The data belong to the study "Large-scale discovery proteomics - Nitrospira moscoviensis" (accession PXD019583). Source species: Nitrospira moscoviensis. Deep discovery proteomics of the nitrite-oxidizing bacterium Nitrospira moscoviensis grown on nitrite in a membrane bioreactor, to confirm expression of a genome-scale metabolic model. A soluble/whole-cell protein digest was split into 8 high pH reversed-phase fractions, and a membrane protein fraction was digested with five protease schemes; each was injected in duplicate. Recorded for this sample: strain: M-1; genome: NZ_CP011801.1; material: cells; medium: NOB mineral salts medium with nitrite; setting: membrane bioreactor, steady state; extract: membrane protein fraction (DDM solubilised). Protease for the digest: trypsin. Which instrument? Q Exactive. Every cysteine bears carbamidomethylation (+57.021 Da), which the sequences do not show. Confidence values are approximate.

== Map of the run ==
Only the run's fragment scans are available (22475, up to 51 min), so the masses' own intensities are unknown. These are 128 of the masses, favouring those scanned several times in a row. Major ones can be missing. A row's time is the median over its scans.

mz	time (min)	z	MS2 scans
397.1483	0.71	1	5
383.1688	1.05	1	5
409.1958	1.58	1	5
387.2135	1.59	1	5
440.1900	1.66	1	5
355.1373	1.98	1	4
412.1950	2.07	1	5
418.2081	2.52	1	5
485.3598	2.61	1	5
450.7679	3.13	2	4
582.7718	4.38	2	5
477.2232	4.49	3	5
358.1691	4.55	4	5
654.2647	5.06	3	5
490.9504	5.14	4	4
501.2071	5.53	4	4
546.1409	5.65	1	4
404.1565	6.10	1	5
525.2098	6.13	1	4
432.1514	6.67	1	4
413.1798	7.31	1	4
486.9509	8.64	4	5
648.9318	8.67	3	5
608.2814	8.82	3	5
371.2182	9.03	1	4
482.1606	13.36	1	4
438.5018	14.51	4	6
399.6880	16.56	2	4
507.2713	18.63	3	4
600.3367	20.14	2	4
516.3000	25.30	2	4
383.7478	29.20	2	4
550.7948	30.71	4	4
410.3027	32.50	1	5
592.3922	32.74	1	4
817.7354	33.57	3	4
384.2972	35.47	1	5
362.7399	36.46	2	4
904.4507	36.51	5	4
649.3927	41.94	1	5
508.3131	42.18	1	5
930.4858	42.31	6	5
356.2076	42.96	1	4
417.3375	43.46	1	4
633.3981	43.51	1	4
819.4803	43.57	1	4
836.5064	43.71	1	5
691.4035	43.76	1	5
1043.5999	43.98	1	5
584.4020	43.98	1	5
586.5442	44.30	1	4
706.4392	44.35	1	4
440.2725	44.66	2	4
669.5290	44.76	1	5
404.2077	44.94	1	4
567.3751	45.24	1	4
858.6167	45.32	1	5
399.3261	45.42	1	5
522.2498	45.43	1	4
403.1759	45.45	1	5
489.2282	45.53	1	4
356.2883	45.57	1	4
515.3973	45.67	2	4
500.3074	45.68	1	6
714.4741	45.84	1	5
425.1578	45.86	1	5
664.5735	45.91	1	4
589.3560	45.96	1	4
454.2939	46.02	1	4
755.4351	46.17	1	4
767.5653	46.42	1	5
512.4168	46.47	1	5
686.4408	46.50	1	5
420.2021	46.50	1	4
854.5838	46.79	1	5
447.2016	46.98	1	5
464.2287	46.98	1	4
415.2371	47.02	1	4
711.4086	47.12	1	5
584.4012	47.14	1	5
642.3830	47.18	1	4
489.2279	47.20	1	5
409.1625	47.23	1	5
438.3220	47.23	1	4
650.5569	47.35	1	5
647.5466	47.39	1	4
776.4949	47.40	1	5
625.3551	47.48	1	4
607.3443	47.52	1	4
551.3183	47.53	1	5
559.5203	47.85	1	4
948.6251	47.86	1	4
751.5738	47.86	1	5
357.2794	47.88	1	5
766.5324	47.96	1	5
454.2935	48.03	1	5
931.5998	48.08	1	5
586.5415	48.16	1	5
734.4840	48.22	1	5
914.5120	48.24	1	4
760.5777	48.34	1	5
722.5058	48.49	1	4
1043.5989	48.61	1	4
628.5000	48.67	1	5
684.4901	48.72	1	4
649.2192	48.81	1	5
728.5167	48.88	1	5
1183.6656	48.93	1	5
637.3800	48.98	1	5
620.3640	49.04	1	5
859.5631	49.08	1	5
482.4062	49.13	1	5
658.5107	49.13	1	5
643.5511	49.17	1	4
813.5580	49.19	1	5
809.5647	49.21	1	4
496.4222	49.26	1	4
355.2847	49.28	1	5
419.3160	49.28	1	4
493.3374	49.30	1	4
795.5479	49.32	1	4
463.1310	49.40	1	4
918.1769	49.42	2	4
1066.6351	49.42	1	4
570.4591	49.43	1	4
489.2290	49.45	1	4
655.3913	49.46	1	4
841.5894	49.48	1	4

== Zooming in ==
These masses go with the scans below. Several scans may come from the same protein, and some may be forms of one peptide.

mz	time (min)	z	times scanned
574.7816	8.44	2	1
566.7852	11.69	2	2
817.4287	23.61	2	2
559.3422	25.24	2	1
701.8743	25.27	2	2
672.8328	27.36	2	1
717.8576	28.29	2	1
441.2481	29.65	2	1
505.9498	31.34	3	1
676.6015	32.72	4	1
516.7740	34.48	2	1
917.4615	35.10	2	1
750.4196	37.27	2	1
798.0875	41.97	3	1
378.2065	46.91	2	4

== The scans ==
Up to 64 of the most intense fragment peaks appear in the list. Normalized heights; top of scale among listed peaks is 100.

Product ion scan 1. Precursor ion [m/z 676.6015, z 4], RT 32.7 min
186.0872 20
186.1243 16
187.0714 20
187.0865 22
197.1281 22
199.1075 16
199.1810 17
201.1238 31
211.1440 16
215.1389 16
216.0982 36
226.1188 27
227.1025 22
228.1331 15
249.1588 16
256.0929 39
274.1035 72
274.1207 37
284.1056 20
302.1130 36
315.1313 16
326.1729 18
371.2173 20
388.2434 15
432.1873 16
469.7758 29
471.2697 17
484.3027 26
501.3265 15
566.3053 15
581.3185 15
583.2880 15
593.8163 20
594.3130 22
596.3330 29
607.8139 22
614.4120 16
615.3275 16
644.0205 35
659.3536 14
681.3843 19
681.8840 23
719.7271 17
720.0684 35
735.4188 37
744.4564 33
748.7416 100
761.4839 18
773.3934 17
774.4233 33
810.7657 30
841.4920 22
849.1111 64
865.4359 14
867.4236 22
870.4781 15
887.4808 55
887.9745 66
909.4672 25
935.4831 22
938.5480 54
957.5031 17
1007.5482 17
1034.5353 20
Candidate sequences:
#1 SADWSQVRPEWGLSGNTAFIIGRR - very high, 99%
Peaks accounted for:
186.0872 20 ?
186.1243 16 ?
187.0714 20 ?
187.0865 22 ?
197.1281 22 ?
199.1075 16 ?
199.1810 17 ?
201.1238 31 ?
211.1440 16 ?
215.1389 16 ?
216.0982 36 ?
226.1188 27 ?
227.1025 22 ?
228.1331 15 ?
249.1588 16 ?
256.0929 39 b3-18
274.1035 72 b3
274.1207 37 ?
284.1056 20 ?
302.1130 36 ?
315.1313 16 ?
326.1729 18 ?
371.2173 20 y3-17
388.2434 15 y3
432.1873 16 ?
469.7758 29 ?
471.2697 17 int. SQVR
484.3027 26 y4-17
501.3265 15 y4
566.3053 15 ?
581.3185 15 ?
583.2880 15 int. PEWGL
593.8163 20 ?
594.3130 22 ?
596.3330 29 y11^2+
607.8139 22 ?
614.4120 16 y5
615.3275 16 ?
644.0205 35 y17^3+
659.3536 14 ?
681.3843 19 y13^2+
681.8840 23 y13^2+ isotope
719.7271 17 y19^3+
720.0684 35 ?
735.4188 37 ?
744.4564 33 y6-17
748.7416 100 y20^3+
761.4839 18 y6
773.3934 17 ?
774.4233 33 y14^2+
810.7657 30 y21^3+
841.4920 22 ?
849.1111 64 y22^3+
865.4359 14 ?
867.4236 22 ?
870.4781 15 ?
887.4808 55 y16^2+
887.9745 66 y16^2+ isotope
909.4672 25 ?
935.4831 22 ?
938.5480 54 ?
957.5031 17 ?
1007.5482 17 ?
1034.5353 20 ?

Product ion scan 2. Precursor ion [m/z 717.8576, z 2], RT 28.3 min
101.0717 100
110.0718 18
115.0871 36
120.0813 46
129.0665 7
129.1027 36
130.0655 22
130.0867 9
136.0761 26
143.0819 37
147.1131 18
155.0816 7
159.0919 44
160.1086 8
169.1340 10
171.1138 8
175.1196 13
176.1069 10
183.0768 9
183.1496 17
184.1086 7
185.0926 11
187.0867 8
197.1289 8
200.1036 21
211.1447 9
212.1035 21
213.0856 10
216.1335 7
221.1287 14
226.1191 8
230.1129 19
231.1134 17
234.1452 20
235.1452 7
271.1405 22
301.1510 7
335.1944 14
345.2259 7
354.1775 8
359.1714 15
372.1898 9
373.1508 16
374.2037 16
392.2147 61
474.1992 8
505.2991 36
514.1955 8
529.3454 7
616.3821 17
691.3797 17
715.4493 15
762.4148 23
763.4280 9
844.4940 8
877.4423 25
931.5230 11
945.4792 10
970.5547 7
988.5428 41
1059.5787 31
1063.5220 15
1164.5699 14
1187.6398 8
Candidate sequences:
#1 AAQTWDAWIGTSK - very high, 99%
Peaks accounted for:
101.0717 100 Q immonium
110.0718 18 ?
115.0871 36 a2
120.0813 46 ?
129.0665 7 ?
129.1027 36 y1-18
130.0655 22 ?
130.0867 9 y1-17
136.0761 26 ?
143.0819 37 b2
147.1131 18 y1
155.0816 7 ?
159.0919 44 W immonium
160.1086 8 ?
169.1340 10 ?
171.1138 8 ?
175.1196 13 ?
176.1069 10 ?
183.0768 9 ?
183.1496 17 ?
184.1086 7 ?
185.0926 11 ?
187.0867 8 ?
197.1289 8 ?
200.1036 21 ?
211.1447 9 ?
212.1035 21 ?
213.0856 10 ?
216.1335 7 y2-18
221.1287 14 ?
226.1191 8 ?
230.1129 19 ?
231.1134 17 ?
234.1452 20 y2
235.1452 7 ?
271.1405 22 b3
301.1510 7 int. AQT
335.1944 14 y3
345.2259 7 ?
354.1775 8 b4-18
359.1714 15 ?
372.1898 9 b4
373.1508 16 int. WDA
374.2037 16 y4-18
392.2147 61 y4
474.1992 8 int. TWDA
505.2991 36 y5
514.1955 8 ?
529.3454 7 ?
616.3821 17 ?
691.3797 17 y6
715.4493 15 ?
762.4148 23 y7
763.4280 9 ?
844.4940 8 ?
877.4423 25 y8
931.5230 11 ?
945.4792 10 ?
970.5547 7 ?
988.5428 41 ?
1059.5787 31 ?
1063.5220 15 y9
1164.5699 14 y10
1187.6398 8 ?

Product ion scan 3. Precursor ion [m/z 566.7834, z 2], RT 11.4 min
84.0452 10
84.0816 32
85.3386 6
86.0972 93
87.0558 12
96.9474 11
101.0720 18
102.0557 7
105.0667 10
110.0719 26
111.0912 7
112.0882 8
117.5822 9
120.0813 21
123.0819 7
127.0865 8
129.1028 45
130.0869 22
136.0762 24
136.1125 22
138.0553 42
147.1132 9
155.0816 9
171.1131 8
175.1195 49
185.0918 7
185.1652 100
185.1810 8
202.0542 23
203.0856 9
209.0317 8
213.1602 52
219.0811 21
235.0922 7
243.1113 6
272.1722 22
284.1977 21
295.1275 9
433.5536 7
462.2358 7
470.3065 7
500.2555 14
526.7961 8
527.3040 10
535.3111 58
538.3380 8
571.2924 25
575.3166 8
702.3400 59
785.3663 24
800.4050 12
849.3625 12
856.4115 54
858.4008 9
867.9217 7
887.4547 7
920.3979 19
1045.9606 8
Candidate sequences:
#1 VLAM[+15.9949]MANNPR - very high, 98%
Peaks accounted for:
84.0452 10 ?
84.0816 32 ?
85.3386 6 ?
86.0972 93 L/I immonium
87.0558 12 N immonium
96.9474 11 ?
101.0720 18 ?
102.0557 7 ?
105.0667 10 ?
110.0719 26 ?
111.0912 7 ?
112.0882 8 R-17 immonium
117.5822 9 ?
120.0813 21 ?
123.0819 7 ?
127.0865 8 ?
129.1028 45 ?
130.0869 22 ?
136.0762 24 ?
136.1125 22 ?
138.0553 42 ?
147.1132 9 ?
155.0816 9 ?
171.1131 8 ?
175.1195 49 y1
185.0918 7 ?
185.1652 100 a2
185.1810 8 ?
202.0542 23 ?
203.0856 9 ?
209.0317 8 ?
213.1602 52 b2
219.0811 21 ?
235.0922 7 ?
243.1113 6 ?
272.1722 22 y2
284.1977 21 b3
295.1275 9 ?
433.5536 7 ?
462.2358 7 ?
470.3065 7 ?
500.2555 14 y4
526.7961 8 ?
527.3040 10 ?
535.3111 58 ?
538.3380 8 ?
571.2924 25 y5
575.3166 8 ?
702.3400 59 y6
785.3663 24 ?
800.4050 12 ?
849.3625 12 y7
856.4115 54 y8-64
858.4008 9 ?
867.9217 7 ?
887.4547 7 ?
920.3979 19 y8
1045.9606 8 ?

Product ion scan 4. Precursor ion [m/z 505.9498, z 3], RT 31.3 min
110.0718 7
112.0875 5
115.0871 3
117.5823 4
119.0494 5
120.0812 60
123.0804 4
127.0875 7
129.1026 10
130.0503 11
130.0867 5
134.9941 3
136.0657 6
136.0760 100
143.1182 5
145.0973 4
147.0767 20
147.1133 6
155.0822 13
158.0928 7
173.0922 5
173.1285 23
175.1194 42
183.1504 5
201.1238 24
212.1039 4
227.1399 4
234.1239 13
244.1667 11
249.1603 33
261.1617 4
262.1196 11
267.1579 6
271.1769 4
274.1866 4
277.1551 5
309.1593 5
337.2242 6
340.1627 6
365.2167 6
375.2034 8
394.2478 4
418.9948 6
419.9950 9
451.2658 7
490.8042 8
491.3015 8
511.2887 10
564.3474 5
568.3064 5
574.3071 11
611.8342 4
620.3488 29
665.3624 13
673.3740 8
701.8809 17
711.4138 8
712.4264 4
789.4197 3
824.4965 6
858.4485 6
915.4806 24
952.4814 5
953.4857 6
Candidate sequences:
#1 LYGSDRLFLYLR - very high, 99%
Peaks accounted for:
110.0718 7 ?
112.0875 5 R-17 immonium
115.0871 3 ?
117.5823 4 ?
119.0494 5 ?
120.0812 60 F immonium
123.0804 4 ?
127.0875 7 ?
129.1026 10 ?
130.0503 11 ?
130.0867 5 ?
134.9941 3 ?
136.0657 6 ?
136.0760 100 Y immonium
143.1182 5 ?
145.0973 4 ?
147.0767 20 ?
147.1133 6 ?
155.0822 13 ?
158.0928 7 y1-17
173.0922 5 ?
173.1285 23 ?
175.1194 42 y1
183.1504 5 ?
201.1238 24 ?
212.1039 4 ?
227.1399 4 ?
234.1239 13 ?
244.1667 11 ?
249.1603 33 a2
261.1617 4 int. LF
262.1196 11 ?
267.1579 6 ?
271.1769 4 y2-17
274.1866 4 ?
277.1551 5 b2
309.1593 5 ?
337.2242 6 ?
340.1627 6 ?
365.2167 6 ?
375.2034 8 ?
394.2478 4 ?
418.9948 6 ?
419.9950 9 ?
451.2658 7 y3
490.8042 8 y7^2+
491.3015 8 y7^2+ isotope
511.2887 10 ?
564.3474 5 y4
568.3064 5 ?
574.3071 11 ?
611.8342 4 y10-17^2+
620.3488 29 y10^2+
665.3624 13 ?
673.3740 8 ?
701.8809 17 y11^2+
711.4138 8 y5
712.4264 4 ?
789.4197 3 ?
824.4965 6 y6
858.4485 6 ?
915.4806 24 ?
952.4814 5 b8
953.4857 6 b8 isotope

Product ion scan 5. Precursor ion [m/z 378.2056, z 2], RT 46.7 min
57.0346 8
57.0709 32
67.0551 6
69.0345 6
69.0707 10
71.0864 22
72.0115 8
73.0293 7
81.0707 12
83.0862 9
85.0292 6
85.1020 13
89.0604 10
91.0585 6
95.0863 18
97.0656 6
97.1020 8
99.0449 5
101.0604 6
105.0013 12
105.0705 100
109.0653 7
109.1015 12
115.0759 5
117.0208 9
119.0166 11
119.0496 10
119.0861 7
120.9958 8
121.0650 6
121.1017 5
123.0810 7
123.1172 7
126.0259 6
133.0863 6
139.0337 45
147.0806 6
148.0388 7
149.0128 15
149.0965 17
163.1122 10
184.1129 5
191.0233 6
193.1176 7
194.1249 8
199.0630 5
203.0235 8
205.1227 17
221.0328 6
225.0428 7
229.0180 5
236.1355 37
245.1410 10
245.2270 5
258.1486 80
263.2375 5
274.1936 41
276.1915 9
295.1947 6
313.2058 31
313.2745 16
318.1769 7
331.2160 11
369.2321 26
Candidate sequences: none found

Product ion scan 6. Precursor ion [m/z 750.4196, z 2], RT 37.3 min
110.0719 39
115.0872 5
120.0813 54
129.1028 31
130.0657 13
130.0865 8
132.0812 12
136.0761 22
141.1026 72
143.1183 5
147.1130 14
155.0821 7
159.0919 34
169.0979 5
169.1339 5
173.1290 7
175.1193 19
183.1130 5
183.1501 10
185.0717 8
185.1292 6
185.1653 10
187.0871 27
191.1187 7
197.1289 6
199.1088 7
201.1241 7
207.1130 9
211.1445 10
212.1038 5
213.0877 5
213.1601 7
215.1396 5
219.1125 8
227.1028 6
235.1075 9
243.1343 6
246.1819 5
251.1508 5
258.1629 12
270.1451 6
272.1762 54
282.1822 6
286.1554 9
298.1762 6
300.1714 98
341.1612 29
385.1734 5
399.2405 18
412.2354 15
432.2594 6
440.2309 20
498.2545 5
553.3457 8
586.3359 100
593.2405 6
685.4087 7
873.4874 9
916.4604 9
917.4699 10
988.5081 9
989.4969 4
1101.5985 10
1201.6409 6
Candidate sequences:
#1 LWVLDSTVPGWVK - very high, 99%
Peaks accounted for:
110.0719 39 ?
115.0872 5 ?
120.0813 54 ?
129.1028 31 y1-18
130.0657 13 ?
130.0865 8 y1-17
132.0812 12 ?
136.0761 22 ?
141.1026 72 ?
143.1183 5 ?
147.1130 14 y1
155.0821 7 ?
159.0919 34 W immonium
169.0979 5 ?
169.1339 5 ?
173.1290 7 ?
175.1193 19 ?
183.1130 5 ?
183.1501 10 ?
185.0717 8 ?
185.1292 6 ?
185.1653 10 ?
187.0871 27 ?
191.1187 7 ?
197.1289 6 ?
199.1088 7 ?
201.1241 7 ?
207.1130 9 ?
211.1445 10 ?
212.1038 5 ?
213.0877 5 ?
213.1601 7 ?
215.1396 5 ?
219.1125 8 ?
227.1028 6 ?
235.1075 9 ?
243.1343 6 ?
246.1819 5 y2
251.1508 5 ?
258.1629 12 ?
270.1451 6 ?
272.1762 54 a2
282.1822 6 ?
286.1554 9 ?
298.1762 6 int. TVP
300.1714 98 b2
341.1612 29 int. PGW
385.1734 5 ?
399.2405 18 b3
412.2354 15 ?
432.2594 6 y3
440.2309 20 int. VPGW
498.2545 5 ?
553.3457 8 ?
586.3359 100 y5
593.2405 6 ?
685.4087 7 y6
873.4874 9 y8
916.4604 9 ?
917.4699 10 ?
988.5081 9 y9
989.4969 4 ?
1101.5985 10 y10
1201.6409 6 ?

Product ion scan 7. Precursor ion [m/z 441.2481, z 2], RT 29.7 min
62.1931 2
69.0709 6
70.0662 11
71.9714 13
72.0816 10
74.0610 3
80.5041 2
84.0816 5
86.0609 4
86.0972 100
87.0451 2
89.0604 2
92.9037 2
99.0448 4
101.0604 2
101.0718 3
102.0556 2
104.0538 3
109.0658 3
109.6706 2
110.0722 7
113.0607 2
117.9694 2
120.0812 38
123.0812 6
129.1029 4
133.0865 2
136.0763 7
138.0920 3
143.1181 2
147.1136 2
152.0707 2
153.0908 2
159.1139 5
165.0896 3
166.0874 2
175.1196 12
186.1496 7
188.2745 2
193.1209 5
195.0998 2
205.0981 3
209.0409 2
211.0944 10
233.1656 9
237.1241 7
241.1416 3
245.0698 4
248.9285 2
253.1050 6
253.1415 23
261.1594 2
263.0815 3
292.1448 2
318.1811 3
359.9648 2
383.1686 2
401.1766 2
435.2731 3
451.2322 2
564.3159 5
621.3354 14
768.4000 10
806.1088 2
Candidate sequences:
#1 IFGLFER - high, 95%
Peaks accounted for:
62.1931 2 ?
69.0709 6 ?
70.0662 11 ?
71.9714 13 ?
72.0816 10 ?
74.0610 3 ?
80.5041 2 ?
84.0816 5 ?
86.0609 4 ?
86.0972 100 L/I immonium
87.0451 2 ?
89.0604 2 ?
92.9037 2 ?
99.0448 4 ?
101.0604 2 ?
101.0718 3 ?
102.0556 2 E immonium
104.0538 3 ?
109.0658 3 ?
109.6706 2 ?
110.0722 7 ?
113.0607 2 ?
117.9694 2 ?
120.0812 38 F immonium
123.0812 6 ?
129.1029 4 ?
133.0865 2 ?
136.0763 7 ?
138.0920 3 ?
143.1181 2 ?
147.1136 2 ?
152.0707 2 ?
153.0908 2 ?
159.1139 5 ?
165.0896 3 ?
166.0874 2 ?
175.1196 12 y1
186.1496 7 ?
188.2745 2 ?
193.1209 5 ?
195.0998 2 ?
205.0981 3 int. FG
209.0409 2 ?
211.0944 10 ?
233.1656 9 a2
237.1241 7 ?
241.1416 3 ?
245.0698 4 ?
248.9285 2 ?
253.1050 6 ?
253.1415 23 ?
261.1594 2 b2
263.0815 3 ?
292.1448 2 ?
318.1811 3 b3
359.9648 2 ?
383.1686 2 ?
401.1766 2 ?
435.2731 3 ?
451.2322 2 y3
564.3159 5 y4
621.3354 14 y5
768.4000 10 y6
806.1088 2 ?

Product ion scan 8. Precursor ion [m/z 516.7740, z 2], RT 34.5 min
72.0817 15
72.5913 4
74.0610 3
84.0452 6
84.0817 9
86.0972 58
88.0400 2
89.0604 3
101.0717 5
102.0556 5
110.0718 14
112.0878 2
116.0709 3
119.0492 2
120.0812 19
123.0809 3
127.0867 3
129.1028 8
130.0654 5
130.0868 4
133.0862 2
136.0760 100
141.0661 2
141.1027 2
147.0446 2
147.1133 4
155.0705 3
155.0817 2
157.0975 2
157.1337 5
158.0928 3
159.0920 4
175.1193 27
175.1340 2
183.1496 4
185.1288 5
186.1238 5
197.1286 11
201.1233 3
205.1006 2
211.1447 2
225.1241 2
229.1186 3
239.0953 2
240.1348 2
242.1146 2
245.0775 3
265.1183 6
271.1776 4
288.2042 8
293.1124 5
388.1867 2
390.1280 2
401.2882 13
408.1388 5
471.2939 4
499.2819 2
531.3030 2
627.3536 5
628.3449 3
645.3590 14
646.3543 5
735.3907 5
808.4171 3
Candidate sequences:
#1 [-17.0265]-QLYEDLIR - very high, 99%
Peaks accounted for:
72.0817 15 ?
72.5913 4 ?
74.0610 3 ?
84.0452 6 a1
84.0817 9 ?
86.0972 58 L/I immonium
88.0400 2 D immonium
89.0604 3 ?
101.0717 5 Q immonium
102.0556 5 E immonium
110.0718 14 ?
112.0878 2 R-17 immonium
116.0709 3 ?
119.0492 2 ?
120.0812 19 ?
123.0809 3 ?
127.0867 3 ?
129.1028 8 ?
130.0654 5 ?
130.0868 4 ?
133.0862 2 ?
136.0760 100 Y immonium
141.0661 2 ?
141.1027 2 ?
147.0446 2 ?
147.1133 4 ?
155.0705 3 ?
155.0817 2 ?
157.0975 2 ?
157.1337 5 ?
158.0928 3 y1-17
159.0920 4 ?
175.1193 27 y1
175.1340 2 ?
183.1496 4 ?
185.1288 5 ?
186.1238 5 ?
197.1286 11 a2
201.1233 3 int. DL-28
205.1006 2 ?
211.1447 2 ?
225.1241 2 b2
229.1186 3 int. DL
239.0953 2 ?
240.1348 2 ?
242.1146 2 ?
245.0775 3 int. ED
265.1183 6 int. YE-28
271.1776 4 y2-17
288.2042 8 y2
293.1124 5 int. YE
388.1867 2 b3
390.1280 2 int. YED-18
401.2882 13 y3
408.1388 5 int. YED
471.2939 4 ?
499.2819 2 ?
531.3030 2 ?
627.3536 5 y5-18
628.3449 3 ?
645.3590 14 y5
646.3543 5 ?
735.3907 5 ?
808.4171 3 y6

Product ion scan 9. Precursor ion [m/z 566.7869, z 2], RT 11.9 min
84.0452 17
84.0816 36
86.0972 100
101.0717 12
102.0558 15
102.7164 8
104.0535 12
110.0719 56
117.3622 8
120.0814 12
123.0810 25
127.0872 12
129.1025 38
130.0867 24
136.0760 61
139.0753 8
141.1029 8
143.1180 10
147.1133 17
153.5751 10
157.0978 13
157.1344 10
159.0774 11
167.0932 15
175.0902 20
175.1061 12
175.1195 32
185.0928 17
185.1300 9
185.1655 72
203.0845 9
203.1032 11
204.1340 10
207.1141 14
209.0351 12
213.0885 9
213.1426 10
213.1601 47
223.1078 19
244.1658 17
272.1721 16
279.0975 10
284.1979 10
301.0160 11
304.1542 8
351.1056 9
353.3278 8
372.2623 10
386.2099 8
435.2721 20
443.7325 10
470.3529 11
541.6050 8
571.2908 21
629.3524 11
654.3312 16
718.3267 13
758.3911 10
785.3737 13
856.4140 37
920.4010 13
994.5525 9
Same precursor as scan 3 and at about the same time. A modification may sit on another residue here, which would move the fragments between the two sites. Recurring here: that scan's b2, b3, y1, y2, y5 and y8.
Candidate sequences:
#1 VLAMM[+15.9949]ANNPR - very high, 98%
Peaks accounted for:
84.0452 17 ?
84.0816 36 ?
86.0972 100 L/I immonium
101.0717 12 ?
102.0558 15 ?
102.7164 8 ?
104.0535 12 M immonium
110.0719 56 ?
117.3622 8 ?
120.0814 12 ?
123.0810 25 ?
127.0872 12 ?
129.1025 38 ?
130.0867 24 ?
136.0760 61 ?
139.0753 8 ?
141.1029 8 ?
143.1180 10 ?
147.1133 17 ?
153.5751 10 ?
157.0978 13 ?
157.1344 10 ?
159.0774 11 ?
167.0932 15 ?
175.0902 20 ?
175.1061 12 ?
175.1195 32 y1
185.0928 17 ?
185.1300 9 ?
185.1655 72 a2
203.0845 9 ?
203.1032 11 ?
204.1340 10 ?
207.1141 14 ?
209.0351 12 ?
213.0885 9 ?
213.1426 10 ?
213.1601 47 b2
223.1078 19 ?
244.1658 17 ?
272.1721 16 y2
279.0975 10 ?
284.1979 10 b3
301.0160 11 ?
304.1542 8 ?
351.1056 9 ?
353.3278 8 ?
372.2623 10 ?
386.2099 8 y3
435.2721 20 ?
443.7325 10 ?
470.3529 11 ?
541.6050 8 ?
571.2908 21 y5
629.3524 11 ?
654.3312 16 y6-64
718.3267 13 y6
758.3911 10 ?
785.3737 13 y7-64
856.4140 37 y8-64
920.4010 13 y8
994.5525 9 ?

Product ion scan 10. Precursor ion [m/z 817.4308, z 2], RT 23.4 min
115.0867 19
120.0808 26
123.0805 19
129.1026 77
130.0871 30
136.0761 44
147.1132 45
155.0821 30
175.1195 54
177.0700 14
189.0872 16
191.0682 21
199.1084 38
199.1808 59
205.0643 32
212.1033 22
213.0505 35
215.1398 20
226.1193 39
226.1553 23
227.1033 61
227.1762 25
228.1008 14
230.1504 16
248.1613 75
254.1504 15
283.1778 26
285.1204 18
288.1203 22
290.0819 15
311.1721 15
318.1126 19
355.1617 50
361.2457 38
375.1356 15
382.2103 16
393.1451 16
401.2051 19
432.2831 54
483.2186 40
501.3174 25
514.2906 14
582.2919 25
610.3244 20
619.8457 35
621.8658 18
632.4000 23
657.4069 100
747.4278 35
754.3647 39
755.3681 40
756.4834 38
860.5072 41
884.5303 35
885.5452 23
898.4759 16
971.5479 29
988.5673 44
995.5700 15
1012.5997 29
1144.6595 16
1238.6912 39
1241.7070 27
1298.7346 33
Candidate sequences:
#1 LIDM[+15.9949]DDVVREAITK - moderate, 65%
Peaks accounted for:
115.0867 19 ?
120.0808 26 ?
123.0805 19 ?
129.1026 77 y1-18
130.0871 30 y1-17
136.0761 44 ?
147.1132 45 y1
155.0821 30 ?
175.1195 54 ?
177.0700 14 ?
189.0872 16 ?
191.0682 21 ?
199.1084 38 ?
199.1808 59 a2
205.0643 32 ?
212.1033 22 ?
213.0505 35 ?
215.1398 20 ?
226.1193 39 ?
226.1553 23 ?
227.1033 61 ?
227.1762 25 b2
228.1008 14 ?
230.1504 16 y2-18
248.1613 75 y2
254.1504 15 ?
283.1778 26 ?
285.1204 18 ?
288.1203 22 ?
290.0819 15 ?
311.1721 15 ?
318.1126 19 ?
355.1617 50 ?
361.2457 38 y3
375.1356 15 ?
382.2103 16 ?
393.1451 16 ?
401.2051 19 ?
432.2831 54 y4
483.2186 40 ?
501.3174 25 ?
514.2906 14 ?
582.2919 25 ?
610.3244 20 ?
619.8457 35 ?
621.8658 18 ?
632.4000 23 ?
657.4069 100 ?
747.4278 35 ?
754.3647 39 b7-64
755.3681 40 ?
756.4834 38 ?
860.5072 41 ?
884.5303 35 ?
885.5452 23 ?
898.4759 16 ?
971.5479 29 ?
988.5673 44 ?
995.5700 15 ?
1012.5997 29 ?
1144.6595 16 ?
1238.6912 39 ?
1241.7070 27 ?
1298.7346 33 ?

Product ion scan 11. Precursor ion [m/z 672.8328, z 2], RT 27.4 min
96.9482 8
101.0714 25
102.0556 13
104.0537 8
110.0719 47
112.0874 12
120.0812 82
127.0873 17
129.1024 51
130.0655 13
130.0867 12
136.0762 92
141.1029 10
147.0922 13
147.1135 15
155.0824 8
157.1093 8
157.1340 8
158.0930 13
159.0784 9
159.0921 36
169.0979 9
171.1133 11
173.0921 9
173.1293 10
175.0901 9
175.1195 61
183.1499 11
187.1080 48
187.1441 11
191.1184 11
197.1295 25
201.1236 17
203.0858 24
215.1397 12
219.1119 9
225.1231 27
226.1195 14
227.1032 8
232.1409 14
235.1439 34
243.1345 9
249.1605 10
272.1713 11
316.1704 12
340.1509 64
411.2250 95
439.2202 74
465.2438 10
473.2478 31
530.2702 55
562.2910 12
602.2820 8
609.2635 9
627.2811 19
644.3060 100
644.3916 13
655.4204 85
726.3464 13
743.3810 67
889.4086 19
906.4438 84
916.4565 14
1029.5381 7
Candidate sequences:
#1 [-17.0265]-QIDVYVNGPGSGR - very high, 99%
Peaks accounted for:
96.9482 8 ?
101.0714 25 Q immonium
102.0556 13 ?
104.0537 8 ?
110.0719 47 ?
112.0874 12 R-17 immonium
120.0812 82 ?
127.0873 17 int. GP-28
129.1024 51 ?
130.0655 13 ?
130.0867 12 ?
136.0762 92 Y immonium
141.1029 10 ?
147.0922 13 ?
147.1135 15 ?
155.0824 8 int. GP
157.1093 8 y1-18
157.1340 8 ?
158.0930 13 y1-17
159.0784 9 ?
159.0921 36 ?
169.0979 9 ?
171.1133 11 ?
173.0921 9 ?
173.1293 10 ?
175.0901 9 ?
175.1195 61 y1
183.1499 11 ?
187.1080 48 ?
187.1441 11 ?
191.1184 11 ?
197.1295 25 a2
201.1236 17 ?
203.0858 24 ?
215.1397 12 ?
219.1119 9 ?
225.1231 27 b2
226.1195 14 ?
227.1032 8 ?
232.1409 14 y2
235.1439 34 ?
243.1345 9 ?
249.1605 10 ?
272.1713 11 ?
316.1704 12 ?
340.1509 64 b3
411.2250 95 a4
439.2202 74 b4
465.2438 10 ?
473.2478 31 y5
530.2702 55 y6
562.2910 12 ?
602.2820 8 b5
609.2635 9 ?
627.2811 19 y7-17
644.3060 100 y7
644.3916 13 ?
655.4204 85 ?
726.3464 13 ?
743.3810 67 y8
889.4086 19 ?
906.4438 84 y9
916.4565 14 ?
1029.5381 7 ?

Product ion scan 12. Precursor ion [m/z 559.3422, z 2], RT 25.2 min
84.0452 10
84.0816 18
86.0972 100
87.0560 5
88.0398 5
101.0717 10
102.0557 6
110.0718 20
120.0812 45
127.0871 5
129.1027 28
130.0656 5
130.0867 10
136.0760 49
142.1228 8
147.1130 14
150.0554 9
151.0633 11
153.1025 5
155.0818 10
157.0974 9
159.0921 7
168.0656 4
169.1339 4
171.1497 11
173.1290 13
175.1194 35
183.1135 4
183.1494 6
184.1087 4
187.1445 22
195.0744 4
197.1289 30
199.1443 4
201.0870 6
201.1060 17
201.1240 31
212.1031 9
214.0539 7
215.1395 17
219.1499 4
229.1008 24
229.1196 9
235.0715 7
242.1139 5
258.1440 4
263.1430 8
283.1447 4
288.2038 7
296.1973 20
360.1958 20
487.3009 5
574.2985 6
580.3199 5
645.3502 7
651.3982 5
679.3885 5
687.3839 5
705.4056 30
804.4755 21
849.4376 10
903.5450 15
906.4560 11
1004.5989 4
Candidate sequences:
#1 ITVVFAQAIR - very high, 99%
Peaks accounted for:
84.0452 10 Q-17 immonium
84.0816 18 ?
86.0972 100 L/I immonium
87.0560 5 ?
88.0398 5 ?
101.0717 10 Q immonium
102.0557 6 ?
110.0718 20 ?
120.0812 45 F immonium
127.0871 5 ?
129.1027 28 ?
130.0656 5 ?
130.0867 10 ?
136.0760 49 ?
142.1228 8 ?
147.1130 14 ?
150.0554 9 ?
151.0633 11 ?
153.1025 5 ?
155.0818 10 ?
157.0974 9 ?
159.0921 7 ?
168.0656 4 ?
169.1339 4 ?
171.1497 11 int. VV-28
173.1290 13 int. TV-28
175.1194 35 y1
183.1135 4 int. TV-18
183.1494 6 ?
184.1087 4 ?
187.1445 22 a2
195.0744 4 ?
197.1289 30 b2-18
199.1443 4 int. VV
201.0870 6 ?
201.1060 17 ?
201.1240 31 int. TV
212.1031 9 ?
214.0539 7 ?
215.1395 17 b2
219.1499 4 ?
229.1008 24 ?
229.1196 9 ?
235.0715 7 ?
242.1139 5 ?
258.1440 4 ?
263.1430 8 ?
283.1447 4 ?
288.2038 7 y2
296.1973 20 b3-18
360.1958 20 ?
487.3009 5 y4
574.2985 6 ?
580.3199 5 ?
645.3502 7 ?
651.3982 5 ?
679.3885 5 ?
687.3839 5 ?
705.4056 30 y6
804.4755 21 y7
849.4376 10 ?
903.5450 15 y8
906.4560 11 ?
1004.5989 4 y9

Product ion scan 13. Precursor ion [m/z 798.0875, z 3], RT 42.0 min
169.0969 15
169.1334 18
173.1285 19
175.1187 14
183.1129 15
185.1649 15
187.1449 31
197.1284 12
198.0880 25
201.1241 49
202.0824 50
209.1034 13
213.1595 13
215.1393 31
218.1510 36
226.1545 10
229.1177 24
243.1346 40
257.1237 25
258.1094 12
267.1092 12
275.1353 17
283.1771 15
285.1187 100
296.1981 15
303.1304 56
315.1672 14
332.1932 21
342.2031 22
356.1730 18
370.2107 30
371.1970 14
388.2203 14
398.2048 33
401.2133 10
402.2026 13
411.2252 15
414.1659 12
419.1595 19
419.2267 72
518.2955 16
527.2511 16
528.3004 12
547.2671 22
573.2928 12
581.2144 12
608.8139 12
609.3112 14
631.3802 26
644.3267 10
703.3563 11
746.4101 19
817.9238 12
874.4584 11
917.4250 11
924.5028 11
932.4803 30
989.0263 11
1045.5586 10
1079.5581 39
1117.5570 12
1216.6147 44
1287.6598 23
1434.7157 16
Candidate sequences:
#1 SGGTIEVLSLFAHFWDLVSNAK as its M+1 isotope - very high, 99%
Peaks accounted for:
169.0969 15 ?
169.1334 18 ?
173.1285 19 ?
175.1187 14 ?
183.1129 15 ?
185.1649 15 int. VL-28
187.1449 31 int. TI-28
197.1284 12 int. TI-18
198.0880 25 ?
201.1241 49 y2-17
202.0824 50 b3
209.1034 13 int. AH
213.1595 13 int. VL
215.1393 31 int. TI
218.1510 36 y2
226.1545 10 ?
229.1177 24 int. EV
243.1346 40 int. IE
257.1237 25 ?
258.1094 12 ?
267.1092 12 ?
275.1353 17 a4
283.1771 15 ?
285.1187 100 b4-18
296.1981 15 ?
303.1304 56 b4
315.1672 14 y3-17
332.1932 21 y3
342.2031 22 int. IEV
356.1730 18 int. FAH
370.2107 30 ?
371.1970 14 ?
388.2203 14 ?
398.2048 33 b5-18
401.2133 10 y4-18
402.2026 13 y4-17
411.2252 15 ?
414.1659 12 ?
419.1595 19 ?
419.2267 72 y4
518.2955 16 y5
527.2511 16 b6-18
528.3004 12 ?
547.2671 22 ?
573.2928 12 ?
581.2144 12 ?
608.8139 12 y10^2+
609.3112 14 y10^2+ isotope
631.3802 26 y6
644.3267 10 b7
703.3563 11 ?
746.4101 19 y7
817.9238 12 y14^2+
874.4584 11 y15^2+
917.4250 11 ?
924.5028 11 ?
932.4803 30 y8
989.0263 11 ?
1045.5586 10 ?
1079.5581 39 y9
1117.5570 12 ?
1216.6147 44 y10
1287.6598 23 y11
1434.7157 16 y12

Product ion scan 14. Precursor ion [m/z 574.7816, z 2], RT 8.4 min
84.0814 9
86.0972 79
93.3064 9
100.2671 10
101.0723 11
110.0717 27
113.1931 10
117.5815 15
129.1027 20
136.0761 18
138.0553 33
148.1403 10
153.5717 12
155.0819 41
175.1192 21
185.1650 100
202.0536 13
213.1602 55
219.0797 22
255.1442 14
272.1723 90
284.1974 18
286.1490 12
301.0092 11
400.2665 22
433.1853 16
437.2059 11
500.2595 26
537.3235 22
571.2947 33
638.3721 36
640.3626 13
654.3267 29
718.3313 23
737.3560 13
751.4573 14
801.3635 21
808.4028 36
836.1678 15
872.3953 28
Relative to scan 9, the neutral mass is about 15.99 Da heavier. The peaks in common include that scan's b2, b3, y1, y2, y5 and y6.
Candidate sequences:
#1 VLAM[+15.9949]M[+15.9949]ANNPR - very high, 99%
Peaks accounted for:
84.0814 9 ?
86.0972 79 L/I immonium
93.3064 9 ?
100.2671 10 ?
101.0723 11 ?
110.0717 27 ?
113.1931 10 ?
117.5815 15 ?
129.1027 20 ?
136.0761 18 ?
138.0553 33 ?
148.1403 10 ?
153.5717 12 ?
155.0819 41 ?
175.1192 21 y1
185.1650 100 a2
202.0536 13 ?
213.1602 55 b2
219.0797 22 int. AM[+15.9949]
255.1442 14 y2-17
272.1723 90 y2
284.1974 18 b3
286.1490 12 y5^2+
301.0092 11 ?
400.2665 22 ?
433.1853 16 y7^2+
437.2059 11 ?
500.2595 26 y4
537.3235 22 ?
571.2947 33 y5
638.3721 36 ?
640.3626 13 ?
654.3267 29 ?
718.3313 23 y6
737.3560 13 ?
751.4573 14 ?
801.3635 21 y7-64
808.4028 36 ?
836.1678 15 ?
872.3953 28 ?

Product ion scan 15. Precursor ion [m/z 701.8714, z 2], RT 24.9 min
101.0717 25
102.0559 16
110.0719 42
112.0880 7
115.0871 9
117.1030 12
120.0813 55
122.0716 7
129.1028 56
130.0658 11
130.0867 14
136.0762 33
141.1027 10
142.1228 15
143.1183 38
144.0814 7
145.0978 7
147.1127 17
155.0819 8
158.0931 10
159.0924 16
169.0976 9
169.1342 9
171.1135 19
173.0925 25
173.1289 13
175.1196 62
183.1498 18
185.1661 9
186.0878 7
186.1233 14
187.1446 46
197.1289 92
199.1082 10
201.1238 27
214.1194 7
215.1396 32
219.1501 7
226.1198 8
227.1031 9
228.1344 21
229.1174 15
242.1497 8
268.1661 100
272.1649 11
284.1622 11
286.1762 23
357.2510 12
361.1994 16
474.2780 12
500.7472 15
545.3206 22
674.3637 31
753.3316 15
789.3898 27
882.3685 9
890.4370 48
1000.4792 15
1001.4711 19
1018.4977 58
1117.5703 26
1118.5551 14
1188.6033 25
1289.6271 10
Candidate sequences:
#1 ITAVQTDEALWR - very high, 99%
Peaks accounted for:
101.0717 25 Q immonium
102.0559 16 E immonium
110.0719 42 ?
112.0880 7 R-17 immonium
115.0871 9 ?
117.1030 12 ?
120.0813 55 ?
122.0716 7 ?
129.1028 56 ?
130.0658 11 ?
130.0867 14 ?
136.0762 33 ?
141.1027 10 ?
142.1228 15 ?
143.1183 38 int. AV-28
144.0814 7 ?
145.0978 7 int. TA-28
147.1127 17 ?
155.0819 8 int. TA-18
158.0931 10 y1-17
159.0924 16 W immonium
169.0976 9 ?
169.1342 9 ?
171.1135 19 int. AV
173.0925 25 int. TA
173.1289 13 ?
175.1196 62 y1
183.1498 18 ?
185.1661 9 ?
186.0878 7 ?
186.1233 14 ?
187.1446 46 a2
197.1289 92 b2-18
199.1082 10 ?
201.1238 27 ?
214.1194 7 ?
215.1396 32 b2
219.1501 7 ?
226.1198 8 ?
227.1031 9 ?
228.1344 21 int. VQ
229.1174 15 ?
242.1497 8 ?
268.1661 100 b3-18
272.1649 11 ?
284.1622 11 ?
286.1762 23 b3
357.2510 12 ?
361.1994 16 y2
474.2780 12 ?
500.7472 15 y8-18^2+
545.3206 22 y4
674.3637 31 y5
753.3316 15 ?
789.3898 27 y6
882.3685 9 ?
890.4370 48 y7
1000.4792 15 y8-18
1001.4711 19 y8-17
1018.4977 58 y8
1117.5703 26 y9
1118.5551 14 ?
1188.6033 25 y10
1289.6271 10 ?

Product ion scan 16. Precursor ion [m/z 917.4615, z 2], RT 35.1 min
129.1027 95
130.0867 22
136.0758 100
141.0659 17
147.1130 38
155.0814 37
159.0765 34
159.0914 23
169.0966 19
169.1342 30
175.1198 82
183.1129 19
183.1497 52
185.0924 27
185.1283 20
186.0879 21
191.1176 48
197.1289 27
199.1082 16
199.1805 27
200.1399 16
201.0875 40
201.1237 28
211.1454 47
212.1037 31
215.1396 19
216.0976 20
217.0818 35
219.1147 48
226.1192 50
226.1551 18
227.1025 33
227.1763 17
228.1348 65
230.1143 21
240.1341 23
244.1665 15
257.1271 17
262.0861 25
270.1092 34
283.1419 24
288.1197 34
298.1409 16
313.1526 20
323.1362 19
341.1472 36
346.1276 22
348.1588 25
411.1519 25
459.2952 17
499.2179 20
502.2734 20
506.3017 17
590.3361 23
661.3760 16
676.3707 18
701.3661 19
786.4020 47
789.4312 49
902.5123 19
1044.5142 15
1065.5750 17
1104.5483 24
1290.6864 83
Candidate sequences:
#1 AESAANPGAYLGAAMGALAK - very high, 99%
Peaks accounted for:
129.1027 95 y1-18
130.0867 22 y1-17
136.0758 100 Y immonium
141.0659 17 ?
147.1130 38 y1
155.0814 37 ?
159.0765 34 ?
159.0914 23 ?
169.0966 19 ?
169.1342 30 ?
175.1198 82 ?
183.1129 19 ?
183.1497 52 ?
185.0924 27 ?
185.1283 20 ?
186.0879 21 ?
191.1176 48 ?
197.1289 27 ?
199.1082 16 ?
199.1805 27 ?
200.1399 16 y2-18
201.0875 40 b2
201.1237 28 y2-17
211.1454 47 ?
212.1037 31 int. SAA-18
215.1396 19 ?
216.0976 20 ?
217.0818 35 ?
219.1147 48 ?
226.1192 50 int. PGA
226.1551 18 ?
227.1025 33 ?
227.1763 17 ?
228.1348 65 ?
230.1143 21 int. SAA
240.1341 23 ?
244.1665 15 ?
257.1271 17 int. AAN
262.0861 25 ?
270.1092 34 b3-18
283.1419 24 int. ANP
288.1197 34 b3
298.1409 16 ?
313.1526 20 ?
323.1362 19 ?
341.1472 36 b4-18
346.1276 22 ?
348.1588 25 ?
411.1519 25 ?
459.2952 17 y5
499.2179 20 ?
502.2734 20 ?
506.3017 17 ?
590.3361 23 y6
661.3760 16 y7
676.3707 18 ?
701.3661 19 ?
786.4020 47 ?
789.4312 49 y9
902.5123 19 y10
1044.5142 15 ?
1065.5750 17 y11
1104.5483 24 ?
1290.6864 83 y14

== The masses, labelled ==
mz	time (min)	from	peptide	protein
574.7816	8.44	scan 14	VLAM[+15.9949]M[+15.9949]ANNPR	dabA
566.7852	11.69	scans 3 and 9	VLAMM[+15.9949]ANNPR	dabA
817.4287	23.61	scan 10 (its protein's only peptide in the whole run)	LIDM[+15.9949]DDVVREAITK (uncertain)	hslU, if the peptide is right (rests on one peptide)
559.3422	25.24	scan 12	ITVVFAQAIR	dabA
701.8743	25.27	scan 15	ITAVQTDEALWR	Zinc-ribbon domain-containing protein (A0A0K2G7I2)
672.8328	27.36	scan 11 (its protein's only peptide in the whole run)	[-17.0265]-QIDVYVNGPGSGR	rpsK (rests on one peptide)
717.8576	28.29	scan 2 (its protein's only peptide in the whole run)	AAQTWDAWIGTSK	Lipoprotein (A0A0K2GCW3) (rests on one peptide)
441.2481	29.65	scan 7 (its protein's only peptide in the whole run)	IFGLFER	histidine kinase (A0A0K2GAI2) (rests on one peptide)
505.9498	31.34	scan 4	LYGSDRLFLYLR	Glucose-6-phosphate isomerase (A0A0K2G769)
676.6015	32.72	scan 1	SADWSQVRPEWGLSGNTAFIIGRR	dabA
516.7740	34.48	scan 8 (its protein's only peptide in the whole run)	[-17.0265]-QLYEDLIR	Outer membrane lipoprotein BamD-like domain-containing protein (A0A0K2GJT9) (rests on one peptide)
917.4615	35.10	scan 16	AESAANPGAYLGAAMGALAK	Glucose-6-phosphate isomerase (A0A0K2G769)
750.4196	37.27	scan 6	LWVLDSTVPGWVK	Glucose-6-phosphate isomerase (A0A0K2G769)
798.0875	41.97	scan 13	SGGTIEVLSLFAHFWDLVSNAK as its M+1 isotope	Glucose-6-phosphate isomerase (A0A0K2G769)
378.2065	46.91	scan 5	unlabelled	-

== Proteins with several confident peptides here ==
- Scans 1, 3, 9, 12 and 14: 3 peptides of Probable inorganic carbon transporter subunit DabA (dabA, A0A0K2GK39). These scans cover residues 794-803, 891-914 and 1070-1079 of its 1079 residues.
- Scans 4, 6, 13 and 16: 4 peptides of Glucose-6-phosphate isomerase (NITMOv2_0275, A0A0K2G769). These scans cover residues 111-123, 142-163, 239-258 and 307-318 of its 564 residues.